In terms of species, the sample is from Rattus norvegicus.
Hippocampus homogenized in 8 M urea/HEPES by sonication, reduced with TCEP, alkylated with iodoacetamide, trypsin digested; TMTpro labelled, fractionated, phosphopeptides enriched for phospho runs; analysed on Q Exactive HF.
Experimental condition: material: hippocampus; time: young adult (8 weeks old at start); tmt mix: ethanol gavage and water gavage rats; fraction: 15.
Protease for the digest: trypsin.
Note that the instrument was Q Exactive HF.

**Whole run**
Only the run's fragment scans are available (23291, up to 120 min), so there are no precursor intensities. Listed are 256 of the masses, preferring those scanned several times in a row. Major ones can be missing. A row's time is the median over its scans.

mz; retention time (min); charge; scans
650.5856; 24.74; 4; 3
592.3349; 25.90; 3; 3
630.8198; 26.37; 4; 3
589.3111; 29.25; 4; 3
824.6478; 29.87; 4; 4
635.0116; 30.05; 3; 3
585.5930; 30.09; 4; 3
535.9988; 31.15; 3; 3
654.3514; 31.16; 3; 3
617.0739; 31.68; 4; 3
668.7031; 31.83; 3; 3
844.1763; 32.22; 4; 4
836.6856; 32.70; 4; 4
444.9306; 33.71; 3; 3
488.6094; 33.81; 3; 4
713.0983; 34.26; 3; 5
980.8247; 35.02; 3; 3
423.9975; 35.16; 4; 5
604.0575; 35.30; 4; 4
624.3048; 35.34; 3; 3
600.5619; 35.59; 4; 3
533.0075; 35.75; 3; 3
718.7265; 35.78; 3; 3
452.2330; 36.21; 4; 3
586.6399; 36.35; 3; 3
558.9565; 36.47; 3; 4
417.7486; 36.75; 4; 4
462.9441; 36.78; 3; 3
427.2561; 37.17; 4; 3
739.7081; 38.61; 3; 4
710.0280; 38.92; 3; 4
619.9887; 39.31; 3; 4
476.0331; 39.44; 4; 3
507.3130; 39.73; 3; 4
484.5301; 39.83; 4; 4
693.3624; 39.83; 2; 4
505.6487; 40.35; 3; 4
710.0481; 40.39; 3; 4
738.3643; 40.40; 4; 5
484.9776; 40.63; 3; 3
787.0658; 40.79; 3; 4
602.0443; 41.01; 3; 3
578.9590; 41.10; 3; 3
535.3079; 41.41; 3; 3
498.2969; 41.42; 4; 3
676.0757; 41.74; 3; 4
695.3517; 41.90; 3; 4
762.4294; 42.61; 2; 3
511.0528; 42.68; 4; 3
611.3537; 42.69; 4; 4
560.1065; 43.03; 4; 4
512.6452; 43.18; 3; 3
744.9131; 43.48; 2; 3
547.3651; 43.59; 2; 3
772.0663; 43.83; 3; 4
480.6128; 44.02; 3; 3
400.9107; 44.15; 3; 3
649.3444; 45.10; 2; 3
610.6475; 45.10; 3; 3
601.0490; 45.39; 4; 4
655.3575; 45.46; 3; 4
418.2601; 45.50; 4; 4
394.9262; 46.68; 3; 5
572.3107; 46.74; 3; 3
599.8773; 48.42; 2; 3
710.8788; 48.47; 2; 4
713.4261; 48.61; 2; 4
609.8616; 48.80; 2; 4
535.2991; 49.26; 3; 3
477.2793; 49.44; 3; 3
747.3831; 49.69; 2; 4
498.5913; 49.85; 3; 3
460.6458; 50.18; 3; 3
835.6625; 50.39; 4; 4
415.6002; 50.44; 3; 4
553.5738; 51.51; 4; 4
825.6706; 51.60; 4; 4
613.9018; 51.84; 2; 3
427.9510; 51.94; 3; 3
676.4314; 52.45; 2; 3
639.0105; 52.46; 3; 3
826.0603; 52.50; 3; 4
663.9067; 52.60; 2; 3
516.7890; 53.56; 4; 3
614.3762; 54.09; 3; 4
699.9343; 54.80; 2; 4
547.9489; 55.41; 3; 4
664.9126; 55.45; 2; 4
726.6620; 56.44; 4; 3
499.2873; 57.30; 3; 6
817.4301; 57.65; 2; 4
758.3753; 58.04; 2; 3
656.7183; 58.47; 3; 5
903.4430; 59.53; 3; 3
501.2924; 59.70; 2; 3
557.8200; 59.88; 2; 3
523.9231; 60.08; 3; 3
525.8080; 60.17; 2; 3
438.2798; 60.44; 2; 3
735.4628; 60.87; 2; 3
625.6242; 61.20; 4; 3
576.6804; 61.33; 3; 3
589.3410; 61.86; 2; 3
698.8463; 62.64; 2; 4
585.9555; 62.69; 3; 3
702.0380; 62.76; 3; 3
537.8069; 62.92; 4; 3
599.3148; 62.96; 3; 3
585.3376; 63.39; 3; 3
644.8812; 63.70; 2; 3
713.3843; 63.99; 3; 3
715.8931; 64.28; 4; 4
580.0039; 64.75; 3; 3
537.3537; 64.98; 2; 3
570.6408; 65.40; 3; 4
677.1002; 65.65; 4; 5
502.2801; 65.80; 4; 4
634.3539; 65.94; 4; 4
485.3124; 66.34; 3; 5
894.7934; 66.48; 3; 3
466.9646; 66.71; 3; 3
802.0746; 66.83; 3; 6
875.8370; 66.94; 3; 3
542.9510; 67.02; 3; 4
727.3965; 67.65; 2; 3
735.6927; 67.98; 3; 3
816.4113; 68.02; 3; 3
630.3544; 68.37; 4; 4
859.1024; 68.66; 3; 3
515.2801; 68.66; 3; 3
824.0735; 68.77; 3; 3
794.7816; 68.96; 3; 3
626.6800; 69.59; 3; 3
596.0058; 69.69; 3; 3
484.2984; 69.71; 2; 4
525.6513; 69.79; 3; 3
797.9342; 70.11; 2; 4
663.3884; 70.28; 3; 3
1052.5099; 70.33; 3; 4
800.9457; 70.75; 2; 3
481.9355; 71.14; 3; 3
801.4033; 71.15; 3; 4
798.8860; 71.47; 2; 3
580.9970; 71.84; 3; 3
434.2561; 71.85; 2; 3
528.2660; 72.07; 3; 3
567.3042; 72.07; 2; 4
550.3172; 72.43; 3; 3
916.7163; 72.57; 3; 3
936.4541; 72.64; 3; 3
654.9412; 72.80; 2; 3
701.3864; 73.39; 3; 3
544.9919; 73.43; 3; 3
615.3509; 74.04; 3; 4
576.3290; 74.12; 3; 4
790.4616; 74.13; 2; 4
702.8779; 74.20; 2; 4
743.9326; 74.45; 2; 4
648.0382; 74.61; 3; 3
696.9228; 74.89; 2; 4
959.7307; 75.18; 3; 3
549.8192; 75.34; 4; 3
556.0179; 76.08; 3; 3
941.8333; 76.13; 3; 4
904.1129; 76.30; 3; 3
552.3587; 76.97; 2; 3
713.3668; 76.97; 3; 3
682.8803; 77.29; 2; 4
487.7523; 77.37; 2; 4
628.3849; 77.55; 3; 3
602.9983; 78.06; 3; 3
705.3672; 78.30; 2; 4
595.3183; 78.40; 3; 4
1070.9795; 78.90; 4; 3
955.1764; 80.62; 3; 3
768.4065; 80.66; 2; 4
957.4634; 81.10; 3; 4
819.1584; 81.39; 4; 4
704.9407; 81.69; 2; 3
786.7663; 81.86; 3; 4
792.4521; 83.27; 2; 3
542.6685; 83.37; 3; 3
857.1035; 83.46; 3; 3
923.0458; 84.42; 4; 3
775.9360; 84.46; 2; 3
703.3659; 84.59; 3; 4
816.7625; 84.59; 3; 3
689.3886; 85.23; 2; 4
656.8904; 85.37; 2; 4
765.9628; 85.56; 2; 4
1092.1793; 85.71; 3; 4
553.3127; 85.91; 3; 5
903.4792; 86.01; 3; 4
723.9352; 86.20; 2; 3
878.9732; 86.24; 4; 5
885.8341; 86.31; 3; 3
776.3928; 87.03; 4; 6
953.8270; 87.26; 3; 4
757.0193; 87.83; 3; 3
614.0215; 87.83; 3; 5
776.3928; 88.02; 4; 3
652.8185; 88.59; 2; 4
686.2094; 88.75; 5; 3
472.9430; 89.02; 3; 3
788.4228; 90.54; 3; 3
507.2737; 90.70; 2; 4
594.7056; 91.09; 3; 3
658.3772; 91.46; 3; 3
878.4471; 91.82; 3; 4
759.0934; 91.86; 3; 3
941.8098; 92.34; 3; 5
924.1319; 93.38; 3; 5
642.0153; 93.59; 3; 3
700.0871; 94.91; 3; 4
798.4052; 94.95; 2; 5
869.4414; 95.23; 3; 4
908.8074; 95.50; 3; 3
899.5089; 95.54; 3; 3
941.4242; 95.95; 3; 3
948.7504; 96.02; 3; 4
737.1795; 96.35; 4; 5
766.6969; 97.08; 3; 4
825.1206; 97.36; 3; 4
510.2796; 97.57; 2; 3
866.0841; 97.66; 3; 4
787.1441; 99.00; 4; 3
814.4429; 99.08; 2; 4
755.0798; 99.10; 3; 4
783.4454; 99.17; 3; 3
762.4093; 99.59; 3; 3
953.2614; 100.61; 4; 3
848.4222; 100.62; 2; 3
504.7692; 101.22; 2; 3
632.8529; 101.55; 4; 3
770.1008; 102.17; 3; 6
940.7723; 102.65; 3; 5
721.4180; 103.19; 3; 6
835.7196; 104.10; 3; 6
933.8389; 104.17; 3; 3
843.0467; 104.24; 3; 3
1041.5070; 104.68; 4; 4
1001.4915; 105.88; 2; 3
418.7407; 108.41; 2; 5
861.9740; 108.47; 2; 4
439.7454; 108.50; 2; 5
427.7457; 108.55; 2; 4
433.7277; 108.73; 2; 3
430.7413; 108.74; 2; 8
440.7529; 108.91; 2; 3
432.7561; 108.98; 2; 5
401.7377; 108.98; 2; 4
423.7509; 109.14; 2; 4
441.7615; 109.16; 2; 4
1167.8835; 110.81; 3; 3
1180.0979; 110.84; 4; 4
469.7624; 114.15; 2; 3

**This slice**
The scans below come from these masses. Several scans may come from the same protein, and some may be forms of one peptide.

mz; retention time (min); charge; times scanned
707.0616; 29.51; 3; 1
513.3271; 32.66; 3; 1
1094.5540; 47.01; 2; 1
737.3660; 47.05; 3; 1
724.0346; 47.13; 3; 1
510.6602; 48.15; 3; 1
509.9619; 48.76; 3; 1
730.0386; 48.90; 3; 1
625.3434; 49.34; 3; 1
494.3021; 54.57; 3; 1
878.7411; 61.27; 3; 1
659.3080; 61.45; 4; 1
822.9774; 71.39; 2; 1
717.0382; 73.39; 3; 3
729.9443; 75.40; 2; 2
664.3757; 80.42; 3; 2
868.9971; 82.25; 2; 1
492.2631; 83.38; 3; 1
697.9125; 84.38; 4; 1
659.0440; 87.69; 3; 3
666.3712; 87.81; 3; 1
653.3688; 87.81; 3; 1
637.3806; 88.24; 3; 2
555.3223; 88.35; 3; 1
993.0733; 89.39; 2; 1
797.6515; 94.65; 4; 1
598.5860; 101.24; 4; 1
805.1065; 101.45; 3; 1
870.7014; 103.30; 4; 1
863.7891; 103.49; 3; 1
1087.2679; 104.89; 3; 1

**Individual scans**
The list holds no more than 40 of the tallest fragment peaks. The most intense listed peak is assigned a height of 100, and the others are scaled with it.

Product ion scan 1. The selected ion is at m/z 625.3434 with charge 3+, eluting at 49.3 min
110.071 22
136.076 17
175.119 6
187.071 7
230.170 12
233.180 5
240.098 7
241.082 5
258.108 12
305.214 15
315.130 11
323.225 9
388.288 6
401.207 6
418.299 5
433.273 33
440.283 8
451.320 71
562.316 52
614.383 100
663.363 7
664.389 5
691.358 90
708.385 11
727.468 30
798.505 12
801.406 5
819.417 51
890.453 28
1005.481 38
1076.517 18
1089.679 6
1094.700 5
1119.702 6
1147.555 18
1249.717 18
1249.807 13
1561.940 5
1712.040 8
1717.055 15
Likeliest peptide: (tmtpro)-QEEQADAALYK(tmtpro)
Conf.: almost certain
Runners-up: none found
Protein: Mast/stem cell growth factor receptor (Kit, Q63116)
Peak identities: 136.076 -> imm. Y; 187.071 -> int. AD; 240.098 -> int. EQ-H2O; 258.108 -> int. EQ; 305.214 -> whole tag; 315.130 -> int. QAD; 433.273 -> b1; 451.320 -> y1; 562.316 -> b2; 614.383 -> y2; 663.363 -> a3; 691.358 -> b3; 727.468 -> y3; 798.505 -> y4; 801.406 -> b4-H2O; 819.417 -> b4; 890.453 -> b5; 1005.481 -> b6; 1076.517 -> b7; 1147.555 -> b8

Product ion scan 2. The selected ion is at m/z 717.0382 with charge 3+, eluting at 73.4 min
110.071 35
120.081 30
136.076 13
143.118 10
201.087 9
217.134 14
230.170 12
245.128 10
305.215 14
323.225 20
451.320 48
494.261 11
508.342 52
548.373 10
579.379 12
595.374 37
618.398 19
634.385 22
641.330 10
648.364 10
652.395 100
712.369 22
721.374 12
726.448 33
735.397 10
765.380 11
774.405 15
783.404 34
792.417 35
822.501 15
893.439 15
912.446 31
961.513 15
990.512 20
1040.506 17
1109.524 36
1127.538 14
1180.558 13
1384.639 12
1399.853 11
Likeliest peptide: FPPGLEAAEQSAEGLGSGK(tmtpro)
Conf.: almost certain
Runners-up: none found
Protein: Microtubule-associated protein 1A (Map1a, P34926)
Peak identities: 120.081 -> imm. F; 201.087 -> int. EA; 217.134 -> a2; 245.128 -> b2; 305.215 -> whole tag; 451.320 -> y1; 494.261 -> int. PPGLE; 508.342 -> y2; 595.374 -> y3; 634.385 -> y4-H2O; 641.330 -> b6; 652.395 -> y4; 712.369 -> b7; 783.404 -> b8; 822.501 -> y6; 912.446 -> b9; 1040.506 -> b10; 1109.524 -> b11-H2O; 1127.538 -> b11; 1180.558 -> b12-H2O; 1384.639 -> b14

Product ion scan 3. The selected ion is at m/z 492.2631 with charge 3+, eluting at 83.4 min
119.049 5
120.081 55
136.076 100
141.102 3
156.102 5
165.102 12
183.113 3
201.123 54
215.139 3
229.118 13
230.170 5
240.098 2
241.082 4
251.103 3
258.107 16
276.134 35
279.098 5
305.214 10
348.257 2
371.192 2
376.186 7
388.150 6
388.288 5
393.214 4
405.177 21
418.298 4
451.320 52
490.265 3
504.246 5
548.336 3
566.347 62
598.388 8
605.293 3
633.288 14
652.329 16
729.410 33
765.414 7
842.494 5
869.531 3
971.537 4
Likeliest peptide: DIFQEIYDK(tmtpro)
Conf.: almost certain
Runners-up: none found
Protein: Isocitrate dehydrogenase [NADP] cytoplasmic (Idh1, P41562)
Peak identities: 120.081 -> imm. F; 136.076 -> imm. Y; 201.123 -> a2; 229.118 -> b2; 240.098 -> int. QE-H2O; 251.103 -> int. YD-CO; 258.107 -> int. QE; 276.134 -> int. FQ; 279.098 -> int. YD; 305.214 -> whole tag; 371.192 -> int. QEI; 376.186 -> b3; 405.177 -> int. FQE; 451.320 -> y1; 504.246 -> b4; 548.336 -> y2-H2O; 566.347 -> y2; 605.293 -> a5; 633.288 -> b5; 729.410 -> y3; 842.494 -> y4; 971.537 -> y5

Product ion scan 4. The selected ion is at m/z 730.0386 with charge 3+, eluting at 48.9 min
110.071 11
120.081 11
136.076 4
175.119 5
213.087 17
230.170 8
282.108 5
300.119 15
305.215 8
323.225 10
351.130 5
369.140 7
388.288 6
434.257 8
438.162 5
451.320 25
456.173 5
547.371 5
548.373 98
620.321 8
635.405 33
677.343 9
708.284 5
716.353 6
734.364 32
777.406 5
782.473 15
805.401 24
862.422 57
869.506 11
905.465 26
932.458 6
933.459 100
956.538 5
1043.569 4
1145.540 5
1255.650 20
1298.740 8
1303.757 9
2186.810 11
Likeliest peptide: (tmtpro)-EGEGGAGAPDSSSFSPK(tmtpro)
Conf.: almost certain
Runners-up: none found
Protein: Microtubule-associated protein 1A (Map1a, P34926)
Peak identities: 120.081 -> imm. F; 213.087 -> int. PD; 282.108 -> int. PDS-H2O; 300.119 -> int. PDS; 305.215 -> whole tag; 434.257 -> b1; 451.320 -> y1; 548.373 -> y2; 620.321 -> b3; 635.405 -> y3; 677.343 -> b4; 716.353 -> b5-H2O; 734.364 -> b5; 777.406 -> a6; 782.473 -> y4; 805.401 -> b6; 862.422 -> b7; 869.506 -> y5; 905.465 -> a8; 933.459 -> b8; 956.538 -> y6; 1043.569 -> y7; 1145.540 -> b10; 1255.650 -> y9

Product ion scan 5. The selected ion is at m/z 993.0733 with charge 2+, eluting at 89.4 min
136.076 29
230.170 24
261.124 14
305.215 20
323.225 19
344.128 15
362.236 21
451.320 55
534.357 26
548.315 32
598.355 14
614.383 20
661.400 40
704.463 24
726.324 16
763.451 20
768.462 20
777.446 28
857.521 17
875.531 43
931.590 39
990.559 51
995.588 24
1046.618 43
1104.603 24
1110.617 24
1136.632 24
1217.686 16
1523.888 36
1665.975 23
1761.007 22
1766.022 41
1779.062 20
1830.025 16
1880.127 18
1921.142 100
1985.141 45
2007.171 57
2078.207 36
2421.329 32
Likeliest peptide: (tmtpro)-GWLTIN(deam)NIGIM(ox)K(tmtpro)
Conf.: almost certain
Runners-up: none found
Protein: Dynamin-1 (Dnm1, P21575)
Peak identities: 305.215 -> whole tag; 362.236 -> b1; 451.320 -> y1; 534.357 -> y2-CH4SO; 548.315 -> b2; 598.355 -> y2; 661.400 -> b3; 704.463 -> y4-CH4SO; 768.462 -> y4; 857.521 -> b5-H2O; 875.531 -> b5; 931.590 -> y6-CH4SO; 990.559 -> b6; 995.588 -> y6; 1046.618 -> y7-CH4SO; 1104.603 -> b7; 1110.617 -> y7; 1217.686 -> b8; 1985.141 -> parent

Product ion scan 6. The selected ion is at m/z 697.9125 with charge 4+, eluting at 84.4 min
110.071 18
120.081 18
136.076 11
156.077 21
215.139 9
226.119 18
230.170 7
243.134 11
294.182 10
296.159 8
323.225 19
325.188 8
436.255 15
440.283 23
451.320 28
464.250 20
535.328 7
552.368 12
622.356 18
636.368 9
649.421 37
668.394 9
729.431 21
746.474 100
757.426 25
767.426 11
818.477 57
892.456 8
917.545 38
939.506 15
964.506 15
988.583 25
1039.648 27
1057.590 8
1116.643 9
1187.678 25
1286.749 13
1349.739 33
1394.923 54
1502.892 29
Likeliest peptide: (tmtpro)-MVSPVVAQAVPPTPAPPVPPTK(tmtpro)
Conf.: almost certain
Runners-up: none found
Protein: Ras association (RalGDS/AF-6) and pleckstrin homology domains 1 (Raph1, A0A8I6A272)
Peak identities: 294.182 -> int. VPP; 296.159 -> int. PPT; 436.255 -> b1; 451.320 -> y1; 464.250 -> int. PPTPA; 535.328 -> b2; 552.368 -> y2; 622.356 -> b3; 649.421 -> y3; 746.474 -> y4; 818.477 -> b5; 917.545 -> b6; 988.583 -> b7; 1039.648 -> y7; 1116.643 -> b8; 1187.678 -> b9; 1286.749 -> b10; 1502.892 -> y12

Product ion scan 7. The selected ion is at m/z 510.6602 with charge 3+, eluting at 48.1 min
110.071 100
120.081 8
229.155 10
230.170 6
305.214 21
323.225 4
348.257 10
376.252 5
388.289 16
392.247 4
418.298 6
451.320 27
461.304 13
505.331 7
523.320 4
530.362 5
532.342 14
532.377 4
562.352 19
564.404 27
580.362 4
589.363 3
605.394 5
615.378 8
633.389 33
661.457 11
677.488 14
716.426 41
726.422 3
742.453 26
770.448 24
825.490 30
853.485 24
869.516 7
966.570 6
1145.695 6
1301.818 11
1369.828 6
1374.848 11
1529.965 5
Likeliest peptide: (tmtpro)-SIGPGHLIK(tmtpro)
Conf.: almost certain
Runners-up: none found
Protein: Kynurenine--oxoglutarate transaminase 3 (Kyat3, Q58FK9)
Peak identities: 110.071 -> imm. H; 305.214 -> whole tag; 392.247 -> b1; 451.320 -> y1; 505.331 -> b2; 562.352 -> b3; 564.404 -> y2; 677.488 -> y3; 716.426 -> b5; 825.490 -> a6; 853.485 -> b6; 966.570 -> b7; 1529.965 -> parent

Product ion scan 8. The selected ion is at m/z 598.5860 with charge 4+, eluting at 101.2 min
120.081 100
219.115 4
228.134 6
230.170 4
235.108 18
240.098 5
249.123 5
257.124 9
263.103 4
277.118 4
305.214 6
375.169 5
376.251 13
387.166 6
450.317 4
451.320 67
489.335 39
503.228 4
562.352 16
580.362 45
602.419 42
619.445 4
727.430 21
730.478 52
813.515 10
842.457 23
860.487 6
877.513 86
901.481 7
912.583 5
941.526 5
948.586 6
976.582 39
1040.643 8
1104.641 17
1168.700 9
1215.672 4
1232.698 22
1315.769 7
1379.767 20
Likeliest peptide: (tmtpro)-ALLQM(ox)VQQFAVDFEK(tmtpro)
Conf.: almost certain
Runners-up: none found
Protein: Dynamin-1 (Dnm1, P21575) (or a close relative)
Peak identities: 120.081 -> imm. F; 219.115 -> int. FA; 228.134 -> int. VQ; 235.108 -> int. DF-CO; 249.123 -> int. FE-CO; 257.124 -> int. QQ; 263.103 -> int. DF; 277.118 -> int. FE; 305.214 -> whole tag; 375.169 -> int. QM(ox)V; 376.251 -> b1; 451.320 -> y1; 489.335 -> b2; 503.228 -> int. QM(ox)VQ; 562.352 -> y2-H2O; 580.362 -> y2; 602.419 -> b3; 727.430 -> y3; 730.478 -> b4; 813.515 -> b5-CH4SO; 842.457 -> y4; 860.487 -> b5-NH3; 877.513 -> b5; 912.583 -> b6-CH4SO; 941.526 -> y5; 948.586 -> a6; 976.582 -> b6; 1040.643 -> b7-CH4SO; 1104.641 -> b7; 1168.700 -> b8-CH4SO; 1215.672 -> b8-NH3; 1232.698 -> b8; 1315.769 -> b9-CH4SO; 1379.767 -> b9

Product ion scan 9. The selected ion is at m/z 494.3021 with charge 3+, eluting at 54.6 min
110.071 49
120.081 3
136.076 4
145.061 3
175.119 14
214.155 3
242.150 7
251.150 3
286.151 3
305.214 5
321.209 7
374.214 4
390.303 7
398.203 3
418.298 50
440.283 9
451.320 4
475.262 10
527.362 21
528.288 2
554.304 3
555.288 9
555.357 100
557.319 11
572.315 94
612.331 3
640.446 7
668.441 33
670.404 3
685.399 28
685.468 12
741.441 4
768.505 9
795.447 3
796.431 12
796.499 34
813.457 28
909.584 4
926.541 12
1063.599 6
Likeliest peptide: (tmtpro)-LHLQLPTAQR
Conf.: almost certain
Runners-up: none found
Protein: TNF receptor-associated factor 6 (Traf6, B5DF45)
Peak identities: 110.071 -> imm. H; 175.119 -> y1; 214.155 -> int. LQ-CO; 242.150 -> int. LQ; 251.150 -> int. HL; 286.151 -> y2-NH3; 305.214 -> whole tag; 374.214 -> y3; 390.303 -> a1; 398.203 -> int. PTAQ; 418.298 -> b1; 475.262 -> y4; 527.362 -> a2; 554.304 -> y5-H2O; 555.288 -> y5-NH3; 555.357 -> b2; 572.315 -> y5; 640.446 -> a3; 668.441 -> b3; 685.399 -> y6; 768.505 -> a4; 795.447 -> y7-H2O; 796.431 -> y7-NH3; 796.499 -> b4; 813.457 -> y7; 909.584 -> b5; 926.541 -> y8; 1063.599 -> y9
Probably mixed in: (tmtpro)-SGYQALPWVR, charge 3, m/z 494.28; its peaks: 557.319 -> y4; 612.331 -> b3; 670.404 -> y5; 741.441 -> y6

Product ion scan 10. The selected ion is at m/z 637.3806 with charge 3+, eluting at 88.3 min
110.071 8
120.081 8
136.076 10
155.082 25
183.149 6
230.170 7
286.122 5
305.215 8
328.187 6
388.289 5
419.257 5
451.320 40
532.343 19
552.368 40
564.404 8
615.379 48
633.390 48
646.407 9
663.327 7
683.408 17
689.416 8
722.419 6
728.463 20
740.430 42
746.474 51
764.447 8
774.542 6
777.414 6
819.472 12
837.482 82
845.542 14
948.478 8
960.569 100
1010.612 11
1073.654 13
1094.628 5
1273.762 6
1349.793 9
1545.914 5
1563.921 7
Likeliest peptide: (tmtpro)-NLTLVDLPGMTK(tmtpro)
Conf.: almost certain
Runners-up: none found
Protein: Dynamin-1 (Dnm1, P21575) (or a close relative)
Peak identities: 155.082 -> int. PG; 286.122 -> int. PGM; 305.215 -> whole tag; 328.187 -> int. LVD; 419.257 -> b1; 451.320 -> y1; 532.343 -> b2; 552.368 -> y2; 615.379 -> b3-H2O; 633.390 -> b3; 683.408 -> y3; 722.419 -> y4-H2O; 728.463 -> b4-H2O; 740.430 -> y4; 746.474 -> b4; 819.472 -> y5-H2O; 837.482 -> y5; 845.542 -> b5; 960.569 -> b6; 1073.654 -> b7

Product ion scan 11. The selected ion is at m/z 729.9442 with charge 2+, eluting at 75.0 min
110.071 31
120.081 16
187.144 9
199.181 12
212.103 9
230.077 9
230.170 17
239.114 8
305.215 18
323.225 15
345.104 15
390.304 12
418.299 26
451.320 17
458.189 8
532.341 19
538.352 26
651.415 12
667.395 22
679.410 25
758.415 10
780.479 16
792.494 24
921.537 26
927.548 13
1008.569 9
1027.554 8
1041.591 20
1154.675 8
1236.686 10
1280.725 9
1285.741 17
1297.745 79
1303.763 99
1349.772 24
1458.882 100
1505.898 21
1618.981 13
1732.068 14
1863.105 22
Likeliest peptide: (tmtpro)-LNFLESK(tmtpro)
Conf.: almost certain
Runners-up: none found
Protein: AMP deaminase 3 (Ampd3, O09178)
Peak identities: 120.081 -> imm. F; 305.215 -> whole tag; 390.304 -> a1; 418.299 -> b1; 451.320 -> y1; 532.341 -> b2; 538.352 -> y2; 651.415 -> a3; 667.395 -> y3; 679.410 -> b3; 780.479 -> y4; 792.494 -> b4; 921.537 -> b5; 927.548 -> y5; 1008.569 -> b6; 1041.591 -> y6; 1458.882 -> parent

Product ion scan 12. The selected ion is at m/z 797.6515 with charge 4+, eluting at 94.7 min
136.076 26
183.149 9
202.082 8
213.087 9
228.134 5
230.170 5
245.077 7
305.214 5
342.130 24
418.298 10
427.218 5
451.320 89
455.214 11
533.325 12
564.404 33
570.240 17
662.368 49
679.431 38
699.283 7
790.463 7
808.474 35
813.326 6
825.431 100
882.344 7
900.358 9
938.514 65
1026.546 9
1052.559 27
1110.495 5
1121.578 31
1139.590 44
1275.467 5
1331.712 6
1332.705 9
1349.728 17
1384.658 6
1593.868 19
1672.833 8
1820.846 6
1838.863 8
Likeliest peptide: (tmtpro)-LDEYLNSPLPDEIDENSMEDIK(tmtpro)
Conf.: almost certain
Runners-up: none found
Protein: Chloride intracellular channel protein (Clic4, G3V8C4)
Peak identities: 136.076 -> imm. Y; 202.082 -> int. NS; 213.087 -> int. PD; 228.134 -> int. LN; 245.077 -> int. DE; 305.214 -> whole tag; 342.130 -> int. PDE; 418.298 -> b1; 451.320 -> y1; 455.214 -> int. LPDE; 533.325 -> b2; 564.404 -> y2; 570.240 -> int. PDEID; 662.368 -> b3; 679.431 -> y3; 699.283 -> int. PDEIDE; 790.463 -> y4-H2O; 808.474 -> y4; 825.431 -> b4; 938.514 -> b5; 1026.546 -> y6; 1052.559 -> b6; 1121.578 -> b7-H2O; 1139.590 -> b7; 1331.712 -> b9-H2O; 1332.705 -> b9-NH3; 1349.728 -> b9; 1384.658 -> y9; 1672.833 -> b12-H2O; 1820.846 -> y13-H2O; 1838.863 -> y13

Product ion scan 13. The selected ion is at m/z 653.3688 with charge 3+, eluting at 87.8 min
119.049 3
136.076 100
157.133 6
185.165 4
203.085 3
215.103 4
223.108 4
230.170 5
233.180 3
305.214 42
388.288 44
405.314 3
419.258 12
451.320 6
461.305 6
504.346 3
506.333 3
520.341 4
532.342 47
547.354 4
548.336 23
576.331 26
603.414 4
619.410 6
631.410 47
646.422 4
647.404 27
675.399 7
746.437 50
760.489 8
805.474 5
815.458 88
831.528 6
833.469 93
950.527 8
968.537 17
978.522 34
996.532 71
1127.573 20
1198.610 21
Likeliest peptide: (tmtpro)-NLVDSYMAIVN(-nh3)K(tmtpro)
Conf.: more likely than not
Runners-up: none found
Protein: Dynamin-1 (Dnm1, P21575), if the peptide is right
Peak identities: 136.076 -> imm. Y; 203.085 -> int. MA; 215.103 -> int. VD; 305.214 -> whole tag; 419.258 -> b1; 451.320 -> y1; 504.346 -> a2; 532.342 -> b2; 548.336 -> y2; 603.414 -> a3; 631.410 -> b3; 647.404 -> y3; 746.437 -> b4; 760.489 -> y4; 805.474 -> a5; 815.458 -> b5-H2O; 831.528 -> y5; 833.469 -> b5; 968.537 -> a6; 978.522 -> b6-H2O; 996.532 -> b6; 1127.573 -> b7; 1198.610 -> b8

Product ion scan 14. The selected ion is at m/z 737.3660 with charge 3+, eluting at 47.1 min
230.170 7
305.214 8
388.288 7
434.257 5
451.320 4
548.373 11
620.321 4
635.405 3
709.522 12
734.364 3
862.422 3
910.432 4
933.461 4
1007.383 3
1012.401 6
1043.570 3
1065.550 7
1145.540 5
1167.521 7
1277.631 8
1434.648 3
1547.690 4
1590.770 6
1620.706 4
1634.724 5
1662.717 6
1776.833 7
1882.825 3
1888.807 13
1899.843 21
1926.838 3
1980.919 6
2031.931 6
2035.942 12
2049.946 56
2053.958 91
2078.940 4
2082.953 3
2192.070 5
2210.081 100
Against scan 4, the neutral mass is about 21.98 Da heavier. The peaks in common include scan 4's b3, b5, b7, b8, y1, y2, y3 and y7. Shifted by that mass: scan 4's b10 to 1167.521, y9 to 1277.631.
Likeliest peptide: (tmtpro)-EGEGGAGAPDSSSFSPK(tmtpro), carrying a sodium ion in place of a proton (+21.982 Da) at an undetermined site
Conf.: highly likely
Runners-up: none found
Protein: Microtubule-associated protein 1A (Map1a, P34926)
Peak identities: 305.214 -> whole tag; 434.257 -> b1; 451.320 -> y1; 548.373 -> y2; 620.321 -> b3; 635.405 -> y3; 734.364 -> b5; 862.422 -> b7; 933.461 -> b8; 1043.570 -> y7; 1167.521 -> b10; 1277.631 -> y9; 1590.770 -> y14; 1634.724 -> a15; 1662.717 -> b15; 1776.833 -> y16; 2210.081 -> parent

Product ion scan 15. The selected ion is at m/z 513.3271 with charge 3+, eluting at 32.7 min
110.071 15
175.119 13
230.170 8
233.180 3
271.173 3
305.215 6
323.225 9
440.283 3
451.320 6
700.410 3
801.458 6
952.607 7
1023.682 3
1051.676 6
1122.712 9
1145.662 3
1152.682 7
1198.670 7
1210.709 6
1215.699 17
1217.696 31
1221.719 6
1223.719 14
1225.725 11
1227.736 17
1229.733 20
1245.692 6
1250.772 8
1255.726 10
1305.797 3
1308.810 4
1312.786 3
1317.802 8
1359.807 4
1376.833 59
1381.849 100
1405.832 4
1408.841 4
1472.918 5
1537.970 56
Likeliest peptide: (tmtpro)-K(tmtpro)TNVAQIR
Conf.: highly likely
Runners-up: none found
Protein: AMP deaminase 3 (Ampd3, O09178)
Peak identities: 175.119 -> y1; 271.173 -> y2-NH3; 305.215 -> whole tag; 700.410 -> y6; 801.458 -> y7; 952.607 -> b3; 1023.682 -> a4; 1051.676 -> b4; 1122.712 -> b5; 1250.772 -> b6; 1537.970 -> parent

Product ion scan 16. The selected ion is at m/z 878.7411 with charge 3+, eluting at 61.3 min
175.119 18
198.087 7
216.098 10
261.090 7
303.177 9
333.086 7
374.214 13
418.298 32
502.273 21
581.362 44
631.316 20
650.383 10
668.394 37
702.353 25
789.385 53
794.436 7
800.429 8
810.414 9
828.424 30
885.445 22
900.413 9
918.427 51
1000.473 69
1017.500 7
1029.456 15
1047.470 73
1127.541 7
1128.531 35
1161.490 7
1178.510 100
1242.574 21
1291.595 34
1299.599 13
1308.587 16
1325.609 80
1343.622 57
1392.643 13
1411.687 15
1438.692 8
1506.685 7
Likeliest peptide: (tmtpro)-LYSC(cam)GDQNTLMEESAEQAQR
Conf.: almost certain
Runners-up: none found
Protein: Dynamin-1 (Dnm1, P21575)
Peak identities: 175.119 -> y1; 198.087 -> int. NT-H2O; 216.098 -> int. NT; 261.090 -> int. ME; 303.177 -> y2; 333.086 -> int. C(cam)GD; 374.214 -> y3; 418.298 -> b1; 502.273 -> y4; 581.362 -> b2; 631.316 -> y5; 650.383 -> b3-H2O; 668.394 -> b3; 702.353 -> y6; 789.385 -> y7; 800.429 -> a4; 810.414 -> b4-H2O; 828.424 -> b4; 885.445 -> b5; 900.413 -> y8-H2O; 918.427 -> y8; 1000.473 -> b6; 1029.456 -> y9-H2O; 1047.470 -> y9; 1128.531 -> b7; 1161.490 -> y10-NH3; 1178.510 -> y10; 1242.574 -> b8; 1291.595 -> y11; 1325.609 -> b9-H2O; 1343.622 -> b9; 1392.643 -> y12; 1438.692 -> b10-H2O; 1506.685 -> y13

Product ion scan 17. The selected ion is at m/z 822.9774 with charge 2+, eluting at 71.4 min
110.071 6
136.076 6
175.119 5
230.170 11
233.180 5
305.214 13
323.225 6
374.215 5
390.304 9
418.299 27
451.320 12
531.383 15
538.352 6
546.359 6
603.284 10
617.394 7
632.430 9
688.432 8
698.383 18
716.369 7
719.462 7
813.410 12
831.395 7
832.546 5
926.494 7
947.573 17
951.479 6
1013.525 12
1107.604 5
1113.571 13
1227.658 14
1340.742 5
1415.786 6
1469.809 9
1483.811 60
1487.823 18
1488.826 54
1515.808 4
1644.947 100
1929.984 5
Likeliest peptide: (tmtpro)-LLTSLDC(cam)SK(tmtpro)
Conf.: almost certain
Runners-up: none found
Protein: Potassium channel tetramerization domain containing 4 (Kctd4, D3ZXL9)
Peak identities: 305.214 -> whole tag; 390.304 -> a1; 418.299 -> b1; 451.320 -> y1; 531.383 -> b2; 538.352 -> y2; 632.430 -> b3; 698.383 -> y3; 719.462 -> b4; 813.410 -> y4; 832.546 -> b5; 926.494 -> y5; 947.573 -> b6; 1013.525 -> y6; 1107.604 -> b7; 1227.658 -> y8; 1644.947 -> parent

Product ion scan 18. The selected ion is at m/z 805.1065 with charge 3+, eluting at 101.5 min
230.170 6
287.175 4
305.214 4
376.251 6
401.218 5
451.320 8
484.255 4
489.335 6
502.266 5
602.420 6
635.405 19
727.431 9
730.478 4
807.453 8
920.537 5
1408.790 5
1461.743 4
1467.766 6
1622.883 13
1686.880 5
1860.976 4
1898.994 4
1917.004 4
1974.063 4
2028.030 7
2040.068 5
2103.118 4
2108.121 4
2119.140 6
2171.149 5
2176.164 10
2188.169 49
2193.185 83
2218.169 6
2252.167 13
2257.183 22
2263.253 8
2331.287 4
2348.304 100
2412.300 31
Likeliest peptide: (tmtpro)-ALLQM(ox)VQQFAVDFEK(tmtpro) with a sodium ion in place of a proton (+21.982 Da) (unlocalised)
Conf.: about even
Runners-up: none found
Protein: Dynamin-1 (Dnm1, P21575) (or a close relative), if the peptide is right
Peak identities: 305.214 -> whole tag; 376.251 -> b1; 451.320 -> y1; 489.335 -> b2; 602.420 -> b3; 727.431 -> y3; 730.478 -> b4; 1622.883 -> b12-CH4SO; 1686.880 -> b12; 1860.976 -> y13-CH4SO; 1898.994 -> b14-CH4SO; 1974.063 -> y14-CH4SO

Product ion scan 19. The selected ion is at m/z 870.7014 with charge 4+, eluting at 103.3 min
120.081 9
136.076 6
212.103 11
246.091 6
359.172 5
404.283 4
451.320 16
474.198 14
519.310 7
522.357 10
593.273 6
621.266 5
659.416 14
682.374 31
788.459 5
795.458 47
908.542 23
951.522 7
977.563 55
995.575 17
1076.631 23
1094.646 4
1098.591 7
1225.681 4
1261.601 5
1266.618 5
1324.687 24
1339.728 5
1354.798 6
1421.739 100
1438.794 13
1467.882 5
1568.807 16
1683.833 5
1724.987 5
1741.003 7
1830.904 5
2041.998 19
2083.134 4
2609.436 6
Likeliest peptide: (tmtpro)-VDYILSVMNVPNFDFPPEFYEHAK(tmtpro)
Conf.: almost certain
Runners-up: none found
Protein: Guanine nucleotide-binding protein G(s) subunit alpha isoforms short (Gnas, P63095)
Peak identities: 120.081 -> imm. F; 136.076 -> imm. Y; 212.103 -> int. PN; 246.091 -> int. MN; 359.172 -> int. PNF; 404.283 -> b1; 451.320 -> y1; 474.198 -> int. PNFD; 519.310 -> b2; 522.357 -> y2; 621.266 -> int. PNFDF; 659.416 -> y3; 682.374 -> b3; 788.459 -> y4; 795.458 -> b4; 908.542 -> b5; 951.522 -> y5; 977.563 -> b6-H2O; 995.575 -> b6; 1076.631 -> b7-H2O; 1094.646 -> b7; 1098.591 -> y6; 1225.681 -> b8; 1324.687 -> y8; 1339.728 -> b9; 1421.739 -> y9; 1438.794 -> b10; 1568.807 -> y10; 1683.833 -> y11; 1830.904 -> y12; 2041.998 -> y14

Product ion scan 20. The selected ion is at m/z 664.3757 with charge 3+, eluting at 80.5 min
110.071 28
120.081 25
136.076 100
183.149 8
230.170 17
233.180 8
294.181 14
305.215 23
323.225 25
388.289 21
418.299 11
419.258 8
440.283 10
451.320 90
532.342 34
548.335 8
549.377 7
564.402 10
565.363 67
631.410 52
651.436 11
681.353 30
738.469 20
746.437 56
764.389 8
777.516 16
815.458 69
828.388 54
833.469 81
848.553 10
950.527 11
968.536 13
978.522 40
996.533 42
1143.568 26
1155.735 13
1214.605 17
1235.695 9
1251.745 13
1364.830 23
Likeliest peptide: (tmtpro)-NLVDSYM(ox)AIVNK(tmtpro)
Conf.: almost certain
Runners-up: none found
Protein: Dynamin-1 (Dnm1, P21575)
Peak identities: 136.076 -> imm. Y; 305.215 -> whole tag; 419.258 -> b1; 451.320 -> y1; 532.342 -> b2; 548.335 -> y2-NH3; 565.363 -> y2; 631.410 -> b3; 746.437 -> b4; 777.516 -> y4; 815.458 -> b5-H2O; 833.469 -> b5; 848.553 -> y5; 968.536 -> a6; 978.522 -> b6-H2O; 996.533 -> b6; 1143.568 -> b7; 1214.605 -> b8

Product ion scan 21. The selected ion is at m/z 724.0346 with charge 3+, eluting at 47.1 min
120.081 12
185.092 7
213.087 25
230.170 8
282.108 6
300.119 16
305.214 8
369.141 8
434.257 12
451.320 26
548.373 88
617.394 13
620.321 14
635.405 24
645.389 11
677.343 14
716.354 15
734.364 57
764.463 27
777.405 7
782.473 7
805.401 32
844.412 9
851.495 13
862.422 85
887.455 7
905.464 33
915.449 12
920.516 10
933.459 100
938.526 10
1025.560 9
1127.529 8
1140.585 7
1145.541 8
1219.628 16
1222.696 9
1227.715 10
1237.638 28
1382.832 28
Relative to scan 4, the neutral mass is about 18.01 Da lighter. Recurring here: scan 4's b6, b7, b8, b10, y1, y2, y3 and y4. Moved by the same mass: scan 4's y5 to 851.495, y6 to 938.526, y7 to 1025.560, y9 to 1237.638.
Likeliest peptide: (tmtpro)-EGEGGAGAPDSSS(-h2o)FSPK(tmtpro)
Conf.: more likely than not
Runners-up: (tmtpro)-EGEGGAGAPDSSSFS(-h2o)PK(tmtpro) (less likely)
Positional isomers that this scan does not fully resolve.
Protein: Microtubule-associated protein 1A (Map1a, P34926)
Peak identities (top candidate): 120.081 -> imm. F; 185.092 -> int. SP; 213.087 -> int. PD; 282.108 -> int. PDS-H2O; 300.119 -> int. PDS; 305.214 -> whole tag; 434.257 -> b1; 451.320 -> y1; 548.373 -> y2; 617.394 -> y3-H2O; 620.321 -> b3; 635.405 -> y3; 677.343 -> b4; 716.354 -> b5-H2O; 734.364 -> b5; 764.463 -> y4-H2O; 777.405 -> a6; 782.473 -> y4; 805.401 -> b6; 844.412 -> b7-H2O; 851.495 -> y5; 862.422 -> b7; 905.464 -> a8; 915.449 -> b8-H2O; 920.516 -> y6-H2O; 933.459 -> b8; 938.526 -> y6; 1025.560 -> y7; 1127.529 -> b10-H2O; 1140.585 -> y8; 1145.541 -> b10; 1219.628 -> y9-H2O; 1237.638 -> y9

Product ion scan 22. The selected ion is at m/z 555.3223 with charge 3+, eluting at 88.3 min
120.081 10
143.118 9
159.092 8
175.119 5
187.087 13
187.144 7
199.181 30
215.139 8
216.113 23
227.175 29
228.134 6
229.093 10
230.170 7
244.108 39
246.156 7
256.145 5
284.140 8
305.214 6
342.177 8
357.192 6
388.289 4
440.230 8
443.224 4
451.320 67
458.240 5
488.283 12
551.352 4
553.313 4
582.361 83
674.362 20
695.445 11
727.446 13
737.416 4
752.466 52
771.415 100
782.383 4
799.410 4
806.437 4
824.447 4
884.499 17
Likeliest peptide: GWLTINNIGIMK(tmtpro)
Conf.: almost certain
Runners-up: none found
Protein: Dynamin-1 (Dnm1, P21575)
Peak identities: 159.092 -> imm. W; 187.144 -> int. LT-CO; 215.139 -> int. LT; 216.113 -> a2; 228.134 -> int. IN; 229.093 -> int. NN; 244.108 -> b2; 305.214 -> whole tag; 342.177 -> int. INN; 357.192 -> b3; 440.230 -> b4-H2O; 443.224 -> int. TINN; 451.320 -> y1; 458.240 -> b4; 553.313 -> b5-H2O; 582.361 -> y2; 695.445 -> y3; 752.466 -> y4; 771.415 -> a7; 782.383 -> b7-NH3; 799.410 -> b7

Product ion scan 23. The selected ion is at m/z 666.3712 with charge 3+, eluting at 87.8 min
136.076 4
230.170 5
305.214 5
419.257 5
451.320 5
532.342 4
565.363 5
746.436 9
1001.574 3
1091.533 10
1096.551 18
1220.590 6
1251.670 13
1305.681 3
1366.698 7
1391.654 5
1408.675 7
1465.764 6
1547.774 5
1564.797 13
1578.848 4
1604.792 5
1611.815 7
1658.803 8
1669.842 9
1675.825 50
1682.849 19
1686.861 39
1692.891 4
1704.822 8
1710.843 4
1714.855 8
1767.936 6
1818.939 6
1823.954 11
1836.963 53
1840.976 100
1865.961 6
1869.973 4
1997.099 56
Likeliest peptide: not identified

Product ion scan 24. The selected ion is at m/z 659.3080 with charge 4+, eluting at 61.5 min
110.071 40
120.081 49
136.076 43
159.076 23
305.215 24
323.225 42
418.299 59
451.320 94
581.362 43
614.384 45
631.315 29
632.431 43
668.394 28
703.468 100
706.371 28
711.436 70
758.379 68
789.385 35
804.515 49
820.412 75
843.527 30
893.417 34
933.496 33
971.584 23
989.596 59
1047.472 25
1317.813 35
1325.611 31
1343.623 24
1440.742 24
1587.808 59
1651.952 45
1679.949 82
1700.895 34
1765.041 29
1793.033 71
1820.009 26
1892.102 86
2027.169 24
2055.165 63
Same neutral mass as scan 16, in a different charge state and at about the same time. Shared peaks include scan 16's b1, b2, b3, b9, y5, y7 and y9.
Likeliest peptide: (tmtpro)-LYSC(cam)GDQNTLMEESAEQAQR
Conf.: highly likely
Runners-up: none found
Protein: Dynamin-1 (Dnm1, P21575)
Peak identities: 136.076 -> imm. Y; 305.215 -> whole tag; 418.299 -> b1; 581.362 -> b2; 631.315 -> y5; 668.394 -> b3; 789.385 -> y7; 1047.472 -> y9; 1325.611 -> b9-H2O; 1343.623 -> b9

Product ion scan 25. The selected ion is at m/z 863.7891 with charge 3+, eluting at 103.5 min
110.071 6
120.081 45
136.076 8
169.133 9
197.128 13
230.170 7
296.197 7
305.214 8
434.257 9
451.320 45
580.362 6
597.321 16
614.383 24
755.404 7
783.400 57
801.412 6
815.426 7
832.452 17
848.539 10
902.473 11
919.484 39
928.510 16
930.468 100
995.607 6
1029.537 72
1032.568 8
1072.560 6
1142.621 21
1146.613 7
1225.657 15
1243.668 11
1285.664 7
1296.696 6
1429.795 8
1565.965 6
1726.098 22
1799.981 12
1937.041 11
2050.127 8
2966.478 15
Likeliest peptide: (tmtpro)-EYWFVLTAENLSW(diox)YK(tmtpro)
Conf.: highly likely
Runners-up: none found
Protein: Dynamin-1 (Dnm1, P21575)
Peak identities: 120.081 -> imm. F; 136.076 -> imm. Y; 305.214 -> whole tag; 434.257 -> b1; 451.320 -> y1; 597.321 -> b2; 614.383 -> y2; 755.404 -> a3; 783.400 -> b3; 815.426 -> y3-NH3; 832.452 -> y3; 902.473 -> a4; 919.484 -> y4; 930.468 -> b4; 1029.537 -> b5; 1032.568 -> y5; 1142.621 -> b6; 1146.613 -> y6; 1225.657 -> b7-H2O; 1243.668 -> b7; 1296.696 -> b8-H2O

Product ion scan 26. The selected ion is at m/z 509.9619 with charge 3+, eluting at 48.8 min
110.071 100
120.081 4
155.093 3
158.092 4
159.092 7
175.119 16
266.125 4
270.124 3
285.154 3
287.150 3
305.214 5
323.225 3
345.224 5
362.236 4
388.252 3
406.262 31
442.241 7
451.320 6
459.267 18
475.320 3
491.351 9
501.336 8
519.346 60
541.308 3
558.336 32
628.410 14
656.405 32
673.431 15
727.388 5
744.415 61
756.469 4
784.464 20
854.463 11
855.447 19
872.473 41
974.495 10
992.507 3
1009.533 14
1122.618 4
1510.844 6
Likeliest peptide: (tmtpro)-TLHQWVNGIR
Conf.: almost certain
Runners-up: none found
Protein: Ras association (RalGDS/AF-6) and pleckstrin homology domains 1 (Raph1, A0A8I6A272)
Peak identities: 110.071 -> imm. H; 158.092 -> y1-NH3; 159.092 -> imm. W; 175.119 -> y1; 266.125 -> int. HQ; 285.154 -> int. NGI; 305.214 -> whole tag; 345.224 -> y3; 406.262 -> b1; 442.241 -> y4-NH3; 459.267 -> y4; 491.351 -> a2; 501.336 -> b2-H2O; 519.346 -> b2; 541.308 -> y5-NH3; 558.336 -> y5; 628.410 -> a3; 656.405 -> b3; 727.388 -> y6-NH3; 744.415 -> y6; 756.469 -> a4; 784.464 -> b4; 855.447 -> y7-NH3; 872.473 -> y7; 992.507 -> y8-NH3; 1009.533 -> y8; 1122.618 -> y9

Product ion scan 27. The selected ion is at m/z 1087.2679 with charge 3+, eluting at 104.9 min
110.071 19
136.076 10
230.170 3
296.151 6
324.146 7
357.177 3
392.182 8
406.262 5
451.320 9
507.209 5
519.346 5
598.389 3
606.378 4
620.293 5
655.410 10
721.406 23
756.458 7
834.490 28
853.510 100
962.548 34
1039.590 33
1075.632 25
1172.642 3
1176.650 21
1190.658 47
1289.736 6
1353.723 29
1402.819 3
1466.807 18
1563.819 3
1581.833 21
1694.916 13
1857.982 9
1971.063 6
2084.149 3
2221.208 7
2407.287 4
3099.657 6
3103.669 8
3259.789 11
Likeliest peptide: (tmtpro)-TLSDLQLDYLDLYLIHWPTGFK(tmtpro)
Conf.: almost certain
Runners-up: none found
Protein: Aldo-keto reductase family 1 member B1 (Akr1b1, P07943)
Peak identities: 110.071 -> imm. H; 136.076 -> imm. Y; 296.151 -> int. HW-CO; 324.146 -> int. HW; 357.177 -> int. DLQ; 392.182 -> int. LDY; 406.262 -> b1; 451.320 -> y1; 507.209 -> int. DYLD; 519.346 -> b2; 598.389 -> y2; 606.378 -> b3; 655.410 -> y3; 721.406 -> b4; 756.458 -> y4; 834.490 -> b5; 853.510 -> y5; 962.548 -> b6; 1039.590 -> y6; 1075.632 -> b7; 1172.642 -> b8-H2O; 1176.650 -> y7; 1190.658 -> b8; 1289.736 -> y8; 1353.723 -> b9; 1402.819 -> y9; 1466.807 -> b10; 1563.819 -> b11-H2O; 1581.833 -> b11; 1694.916 -> b12; 1857.982 -> b13; 1971.063 -> b14; 2084.149 -> b15; 2221.208 -> b16; 2407.287 -> b17; 3259.789 -> parent

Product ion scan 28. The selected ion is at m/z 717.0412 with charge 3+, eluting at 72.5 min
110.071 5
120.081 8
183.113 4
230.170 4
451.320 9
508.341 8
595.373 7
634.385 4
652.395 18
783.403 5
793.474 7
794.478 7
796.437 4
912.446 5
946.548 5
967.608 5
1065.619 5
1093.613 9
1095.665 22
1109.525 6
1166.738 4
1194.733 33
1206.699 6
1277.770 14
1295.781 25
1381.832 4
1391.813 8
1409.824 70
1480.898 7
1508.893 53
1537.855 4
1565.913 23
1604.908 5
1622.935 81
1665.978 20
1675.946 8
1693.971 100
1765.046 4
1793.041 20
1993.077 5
Same precursor as scan 2. Recurring here: that scan's b8, b9, y1, y2, y3 and y4.
Likeliest peptide: FPPGLEAAEQSAEGLGSGK(tmtpro)
Conf.: highly likely
Runners-up: none found
Protein: Microtubule-associated protein 1A (Map1a, P34926)
Peak identities: 120.081 -> imm. F; 451.320 -> y1; 508.341 -> y2; 595.373 -> y3; 634.385 -> y4-H2O; 652.395 -> y4; 783.403 -> b8; 912.446 -> b9; 1109.525 -> b11-H2O

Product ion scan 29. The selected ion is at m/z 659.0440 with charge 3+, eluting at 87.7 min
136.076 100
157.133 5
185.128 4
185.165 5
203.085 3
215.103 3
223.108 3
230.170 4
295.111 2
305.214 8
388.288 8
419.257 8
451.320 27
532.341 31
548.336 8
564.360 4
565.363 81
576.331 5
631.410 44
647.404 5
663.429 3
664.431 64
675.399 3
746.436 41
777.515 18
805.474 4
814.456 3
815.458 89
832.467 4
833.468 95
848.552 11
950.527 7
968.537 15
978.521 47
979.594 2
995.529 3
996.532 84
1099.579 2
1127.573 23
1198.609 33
Relative to scan 20, the neutral mass is about 16.00 Da lighter. Recurring here: that scan's b3, b4, b5, b6, y1, y2, y4 and y5. Moved by the same mass: scan 20's b7 to 1127.573, b8 to 1198.609.
Likeliest peptide: (tmtpro)-NLVDSYMAIVNK(tmtpro)
Conf.: almost certain
Runners-up: none found
Protein: Dynamin-1 (Dnm1, P21575)
Peak identities: 136.076 -> imm. Y; 157.133 -> int. AI-CO; 185.128 -> int. AI; 203.085 -> int. MA; 215.103 -> int. VD; 295.111 -> int. YM; 305.214 -> whole tag; 419.257 -> b1; 451.320 -> y1; 532.341 -> b2; 548.336 -> y2-NH3; 565.363 -> y2; 631.410 -> b3; 647.404 -> y3-NH3; 664.431 -> y3; 746.436 -> b4; 777.515 -> y4; 805.474 -> a5; 815.458 -> b5-H2O; 833.468 -> b5; 848.552 -> y5; 968.537 -> a6; 978.521 -> b6-H2O; 979.594 -> y6; 996.532 -> b6; 1099.579 -> a7; 1127.573 -> b7; 1198.609 -> b8

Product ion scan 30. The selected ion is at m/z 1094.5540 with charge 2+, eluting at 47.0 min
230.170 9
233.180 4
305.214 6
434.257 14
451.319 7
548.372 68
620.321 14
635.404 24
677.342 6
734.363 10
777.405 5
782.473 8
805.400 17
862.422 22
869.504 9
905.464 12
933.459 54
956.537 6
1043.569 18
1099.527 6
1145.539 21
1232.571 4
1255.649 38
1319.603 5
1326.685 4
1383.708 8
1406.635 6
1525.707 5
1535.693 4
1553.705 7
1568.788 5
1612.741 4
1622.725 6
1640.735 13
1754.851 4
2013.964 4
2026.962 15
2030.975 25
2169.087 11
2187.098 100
Same neutral mass as scan 4, at another charge, but 2 min earlier. Shared peaks include that scan's y1, y2, y3, y4, y5, y6, y7 and y9.
Likeliest peptide: (tmtpro)-EGEGGAGAPDSSSFSPK(tmtpro)
Conf.: almost certain
Runners-up: none found
Protein: Microtubule-associated protein 1A (Map1a, P34926)
Peak identities: 305.214 -> whole tag; 434.257 -> b1; 451.319 -> y1; 548.372 -> y2; 620.321 -> b3; 635.404 -> y3; 677.342 -> b4; 734.363 -> b5; 777.405 -> a6; 782.473 -> y4; 805.400 -> b6; 862.422 -> b7; 869.504 -> y5; 905.464 -> a8; 933.459 -> b8; 956.537 -> y6; 1043.569 -> y7; 1145.539 -> b10; 1232.571 -> b11; 1255.649 -> y9; 1319.603 -> b12; 1326.685 -> y10; 1383.708 -> y11; 1406.635 -> b13; 1525.707 -> a14; 1535.693 -> b14-H2O; 1553.705 -> b14; 1568.788 -> y14; 1612.741 -> a15; 1622.725 -> b15-H2O; 1640.735 -> b15; 1754.851 -> y16

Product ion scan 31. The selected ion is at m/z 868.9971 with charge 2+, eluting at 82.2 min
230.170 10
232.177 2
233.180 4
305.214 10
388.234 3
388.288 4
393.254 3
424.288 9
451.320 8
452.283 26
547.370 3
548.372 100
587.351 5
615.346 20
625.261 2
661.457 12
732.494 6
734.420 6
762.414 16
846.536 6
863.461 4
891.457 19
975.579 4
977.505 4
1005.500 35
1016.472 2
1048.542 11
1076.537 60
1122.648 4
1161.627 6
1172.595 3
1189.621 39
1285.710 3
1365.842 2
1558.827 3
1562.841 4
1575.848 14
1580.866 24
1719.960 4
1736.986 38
Likeliest peptide: (tmtpro)-FYFENALPK(tmtpro)
Conf.: almost certain
Runners-up: none found
Protein: Calcium/calmodulin-dependent protein kinase type II subunit delta (Camk2d, P15791)
Peak identities: 305.214 -> whole tag; 424.288 -> a1; 451.320 -> y1; 452.283 -> b1; 548.372 -> y2; 587.351 -> a2; 615.346 -> b2; 661.457 -> y3; 732.494 -> y4; 734.420 -> a3; 762.414 -> b3; 846.536 -> y5; 863.461 -> a4; 891.457 -> b4; 975.579 -> y6; 977.505 -> a5; 1005.500 -> b5; 1048.542 -> a6; 1076.537 -> b6; 1122.648 -> y7; 1161.627 -> a7; 1172.595 -> b7-NH3; 1189.621 -> b7; 1285.710 -> y8; 1736.986 -> parent

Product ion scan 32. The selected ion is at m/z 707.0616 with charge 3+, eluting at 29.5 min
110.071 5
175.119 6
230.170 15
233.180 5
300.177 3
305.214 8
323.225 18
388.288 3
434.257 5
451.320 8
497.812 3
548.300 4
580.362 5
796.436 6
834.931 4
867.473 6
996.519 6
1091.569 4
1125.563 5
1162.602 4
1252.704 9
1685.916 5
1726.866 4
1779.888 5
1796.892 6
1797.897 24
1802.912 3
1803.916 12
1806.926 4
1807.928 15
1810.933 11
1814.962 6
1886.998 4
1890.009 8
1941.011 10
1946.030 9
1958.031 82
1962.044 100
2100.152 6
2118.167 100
Likeliest peptide: (tmtpro)-EQK(tmtpro)EEASEEK(tmtpro)
Conf.: highly likely
Runners-up: none found
Protein: Microtubule-associated protein 1A (Map1a, P34926)
Peak identities: 305.214 -> whole tag; 434.257 -> b1; 451.320 -> y1; 497.812 -> b3^2; 580.362 -> y2; 796.436 -> y4; 834.931 -> b9^2; 867.473 -> y5; 996.519 -> y6; 1125.563 -> y7; 1252.704 -> b5; 1685.916 -> y9

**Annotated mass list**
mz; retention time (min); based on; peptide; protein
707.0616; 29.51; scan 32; (tmtpro)-EQK(tmtpro)EEASEEK(tmtpro); Map1a
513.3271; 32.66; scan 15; (tmtpro)-K(tmtpro)TNVAQIR; Ampd3
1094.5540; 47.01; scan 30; (tmtpro)-EGEGGAGAPDSSSFSPK(tmtpro); Map1a
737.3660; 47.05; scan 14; (tmtpro)-EGEGGAGAPDSSSFSPK(tmtpro) and a sodium ion in place of a proton (+21.982 Da), position not fixed by the fragments; Map1a
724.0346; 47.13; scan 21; (tmtpro)-EGEGGAGAPDSSS(-h2o)FSPK(tmtpro) (site uncertain); Map1a
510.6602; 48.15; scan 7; (tmtpro)-SIGPGHLIK(tmtpro); Kyat3
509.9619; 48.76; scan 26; (tmtpro)-TLHQWVNGIR; Raph1
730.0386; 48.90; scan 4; (tmtpro)-EGEGGAGAPDSSSFSPK(tmtpro); Map1a
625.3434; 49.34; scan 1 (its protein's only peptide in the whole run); (tmtpro)-QEEQADAALYK(tmtpro); Kit (rests on one peptide)
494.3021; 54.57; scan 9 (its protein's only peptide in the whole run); (tmtpro)-LHLQLPTAQR; Traf6 (rests on one peptide)
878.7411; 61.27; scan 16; (tmtpro)-LYSC(cam)GDQNTLMEESAEQAQR; Dnm1
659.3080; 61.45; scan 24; (tmtpro)-LYSC(cam)GDQNTLMEESAEQAQR; Dnm1
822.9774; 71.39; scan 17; (tmtpro)-LLTSLDC(cam)SK(tmtpro); Kctd4
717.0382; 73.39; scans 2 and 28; FPPGLEAAEQSAEGLGSGK(tmtpro); Map1a
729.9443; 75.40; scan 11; (tmtpro)-LNFLESK(tmtpro); Ampd3
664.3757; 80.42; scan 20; (tmtpro)-NLVDSYM(ox)AIVNK(tmtpro); Dnm1
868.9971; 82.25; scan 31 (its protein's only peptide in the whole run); (tmtpro)-FYFENALPK(tmtpro); Camk2d (rests on one peptide)
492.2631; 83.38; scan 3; DIFQEIYDK(tmtpro); Idh1
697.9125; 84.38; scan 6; (tmtpro)-MVSPVVAQAVPPTPAPPVPPTK(tmtpro); Raph1
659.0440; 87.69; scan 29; (tmtpro)-NLVDSYMAIVNK(tmtpro); Dnm1
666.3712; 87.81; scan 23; unknown; -
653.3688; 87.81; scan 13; (tmtpro)-NLVDSYMAIVN(-nh3)K(tmtpro) (uncertain); Dnm1, if the peptide is right
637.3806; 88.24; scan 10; (tmtpro)-NLTLVDLPGMTK(tmtpro); Dnm1 (or a close relative)
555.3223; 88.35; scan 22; GWLTINNIGIMK(tmtpro); Dnm1
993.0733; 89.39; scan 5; (tmtpro)-GWLTIN(deam)NIGIM(ox)K(tmtpro); Dnm1
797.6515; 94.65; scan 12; (tmtpro)-LDEYLNSPLPDEIDENSMEDIK(tmtpro); Clic4
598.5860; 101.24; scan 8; (tmtpro)-ALLQM(ox)VQQFAVDFEK(tmtpro); Dnm1 (or a close relative)
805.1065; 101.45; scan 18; (tmtpro)-ALLQM(ox)VQQFAVDFEK(tmtpro) with a sodium ion in place of a proton (+21.982 Da) (unlocalised) (only a guess); Dnm1 (or a close relative), if the peptide is right
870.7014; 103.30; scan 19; (tmtpro)-VDYILSVMNVPNFDFPPEFYEHAK(tmtpro); Gnas
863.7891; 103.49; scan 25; (tmtpro)-EYWFVLTAENLSW(diox)YK(tmtpro); Dnm1
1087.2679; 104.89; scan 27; (tmtpro)-TLSDLQLDYLDLYLIHWPTGFK(tmtpro); Akr1b1

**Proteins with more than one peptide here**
- Scans 2, 4, 14, 21, 28, 30 and 32: 3 peptides of Microtubule-associated protein 1A (Map1a, P34926). These scans cover residues 1498-1507, 1883-1899 and 2244-2262 of its 2774 residues.
- Scans 5, 8, 10, 16, 20, 22, 24, 25 and 29: 6 peptides of Dynamin-1 (Dnm1, P21575). These scans cover residues 131-142, 328-342, 524-535, 540-554, 664-675 and 705-724 of its 864 residues. 2 of the peptides could also come from a close relative. Scans 13 and 18 may belong here too.
- Scans 6 and 26: 2 peptides of Ras association (RalGDS/AF-6) and pleckstrin homology domains 1 (Raph1, A0A8I6A272). These scans cover residues 545-554 and 850-871 of its 1318 residues.
- Scans 11 and 15: 2 peptides of AMP deaminase 3 (Ampd3, O09178). These scans cover residues 276-282 and 729-736 of its 765 residues.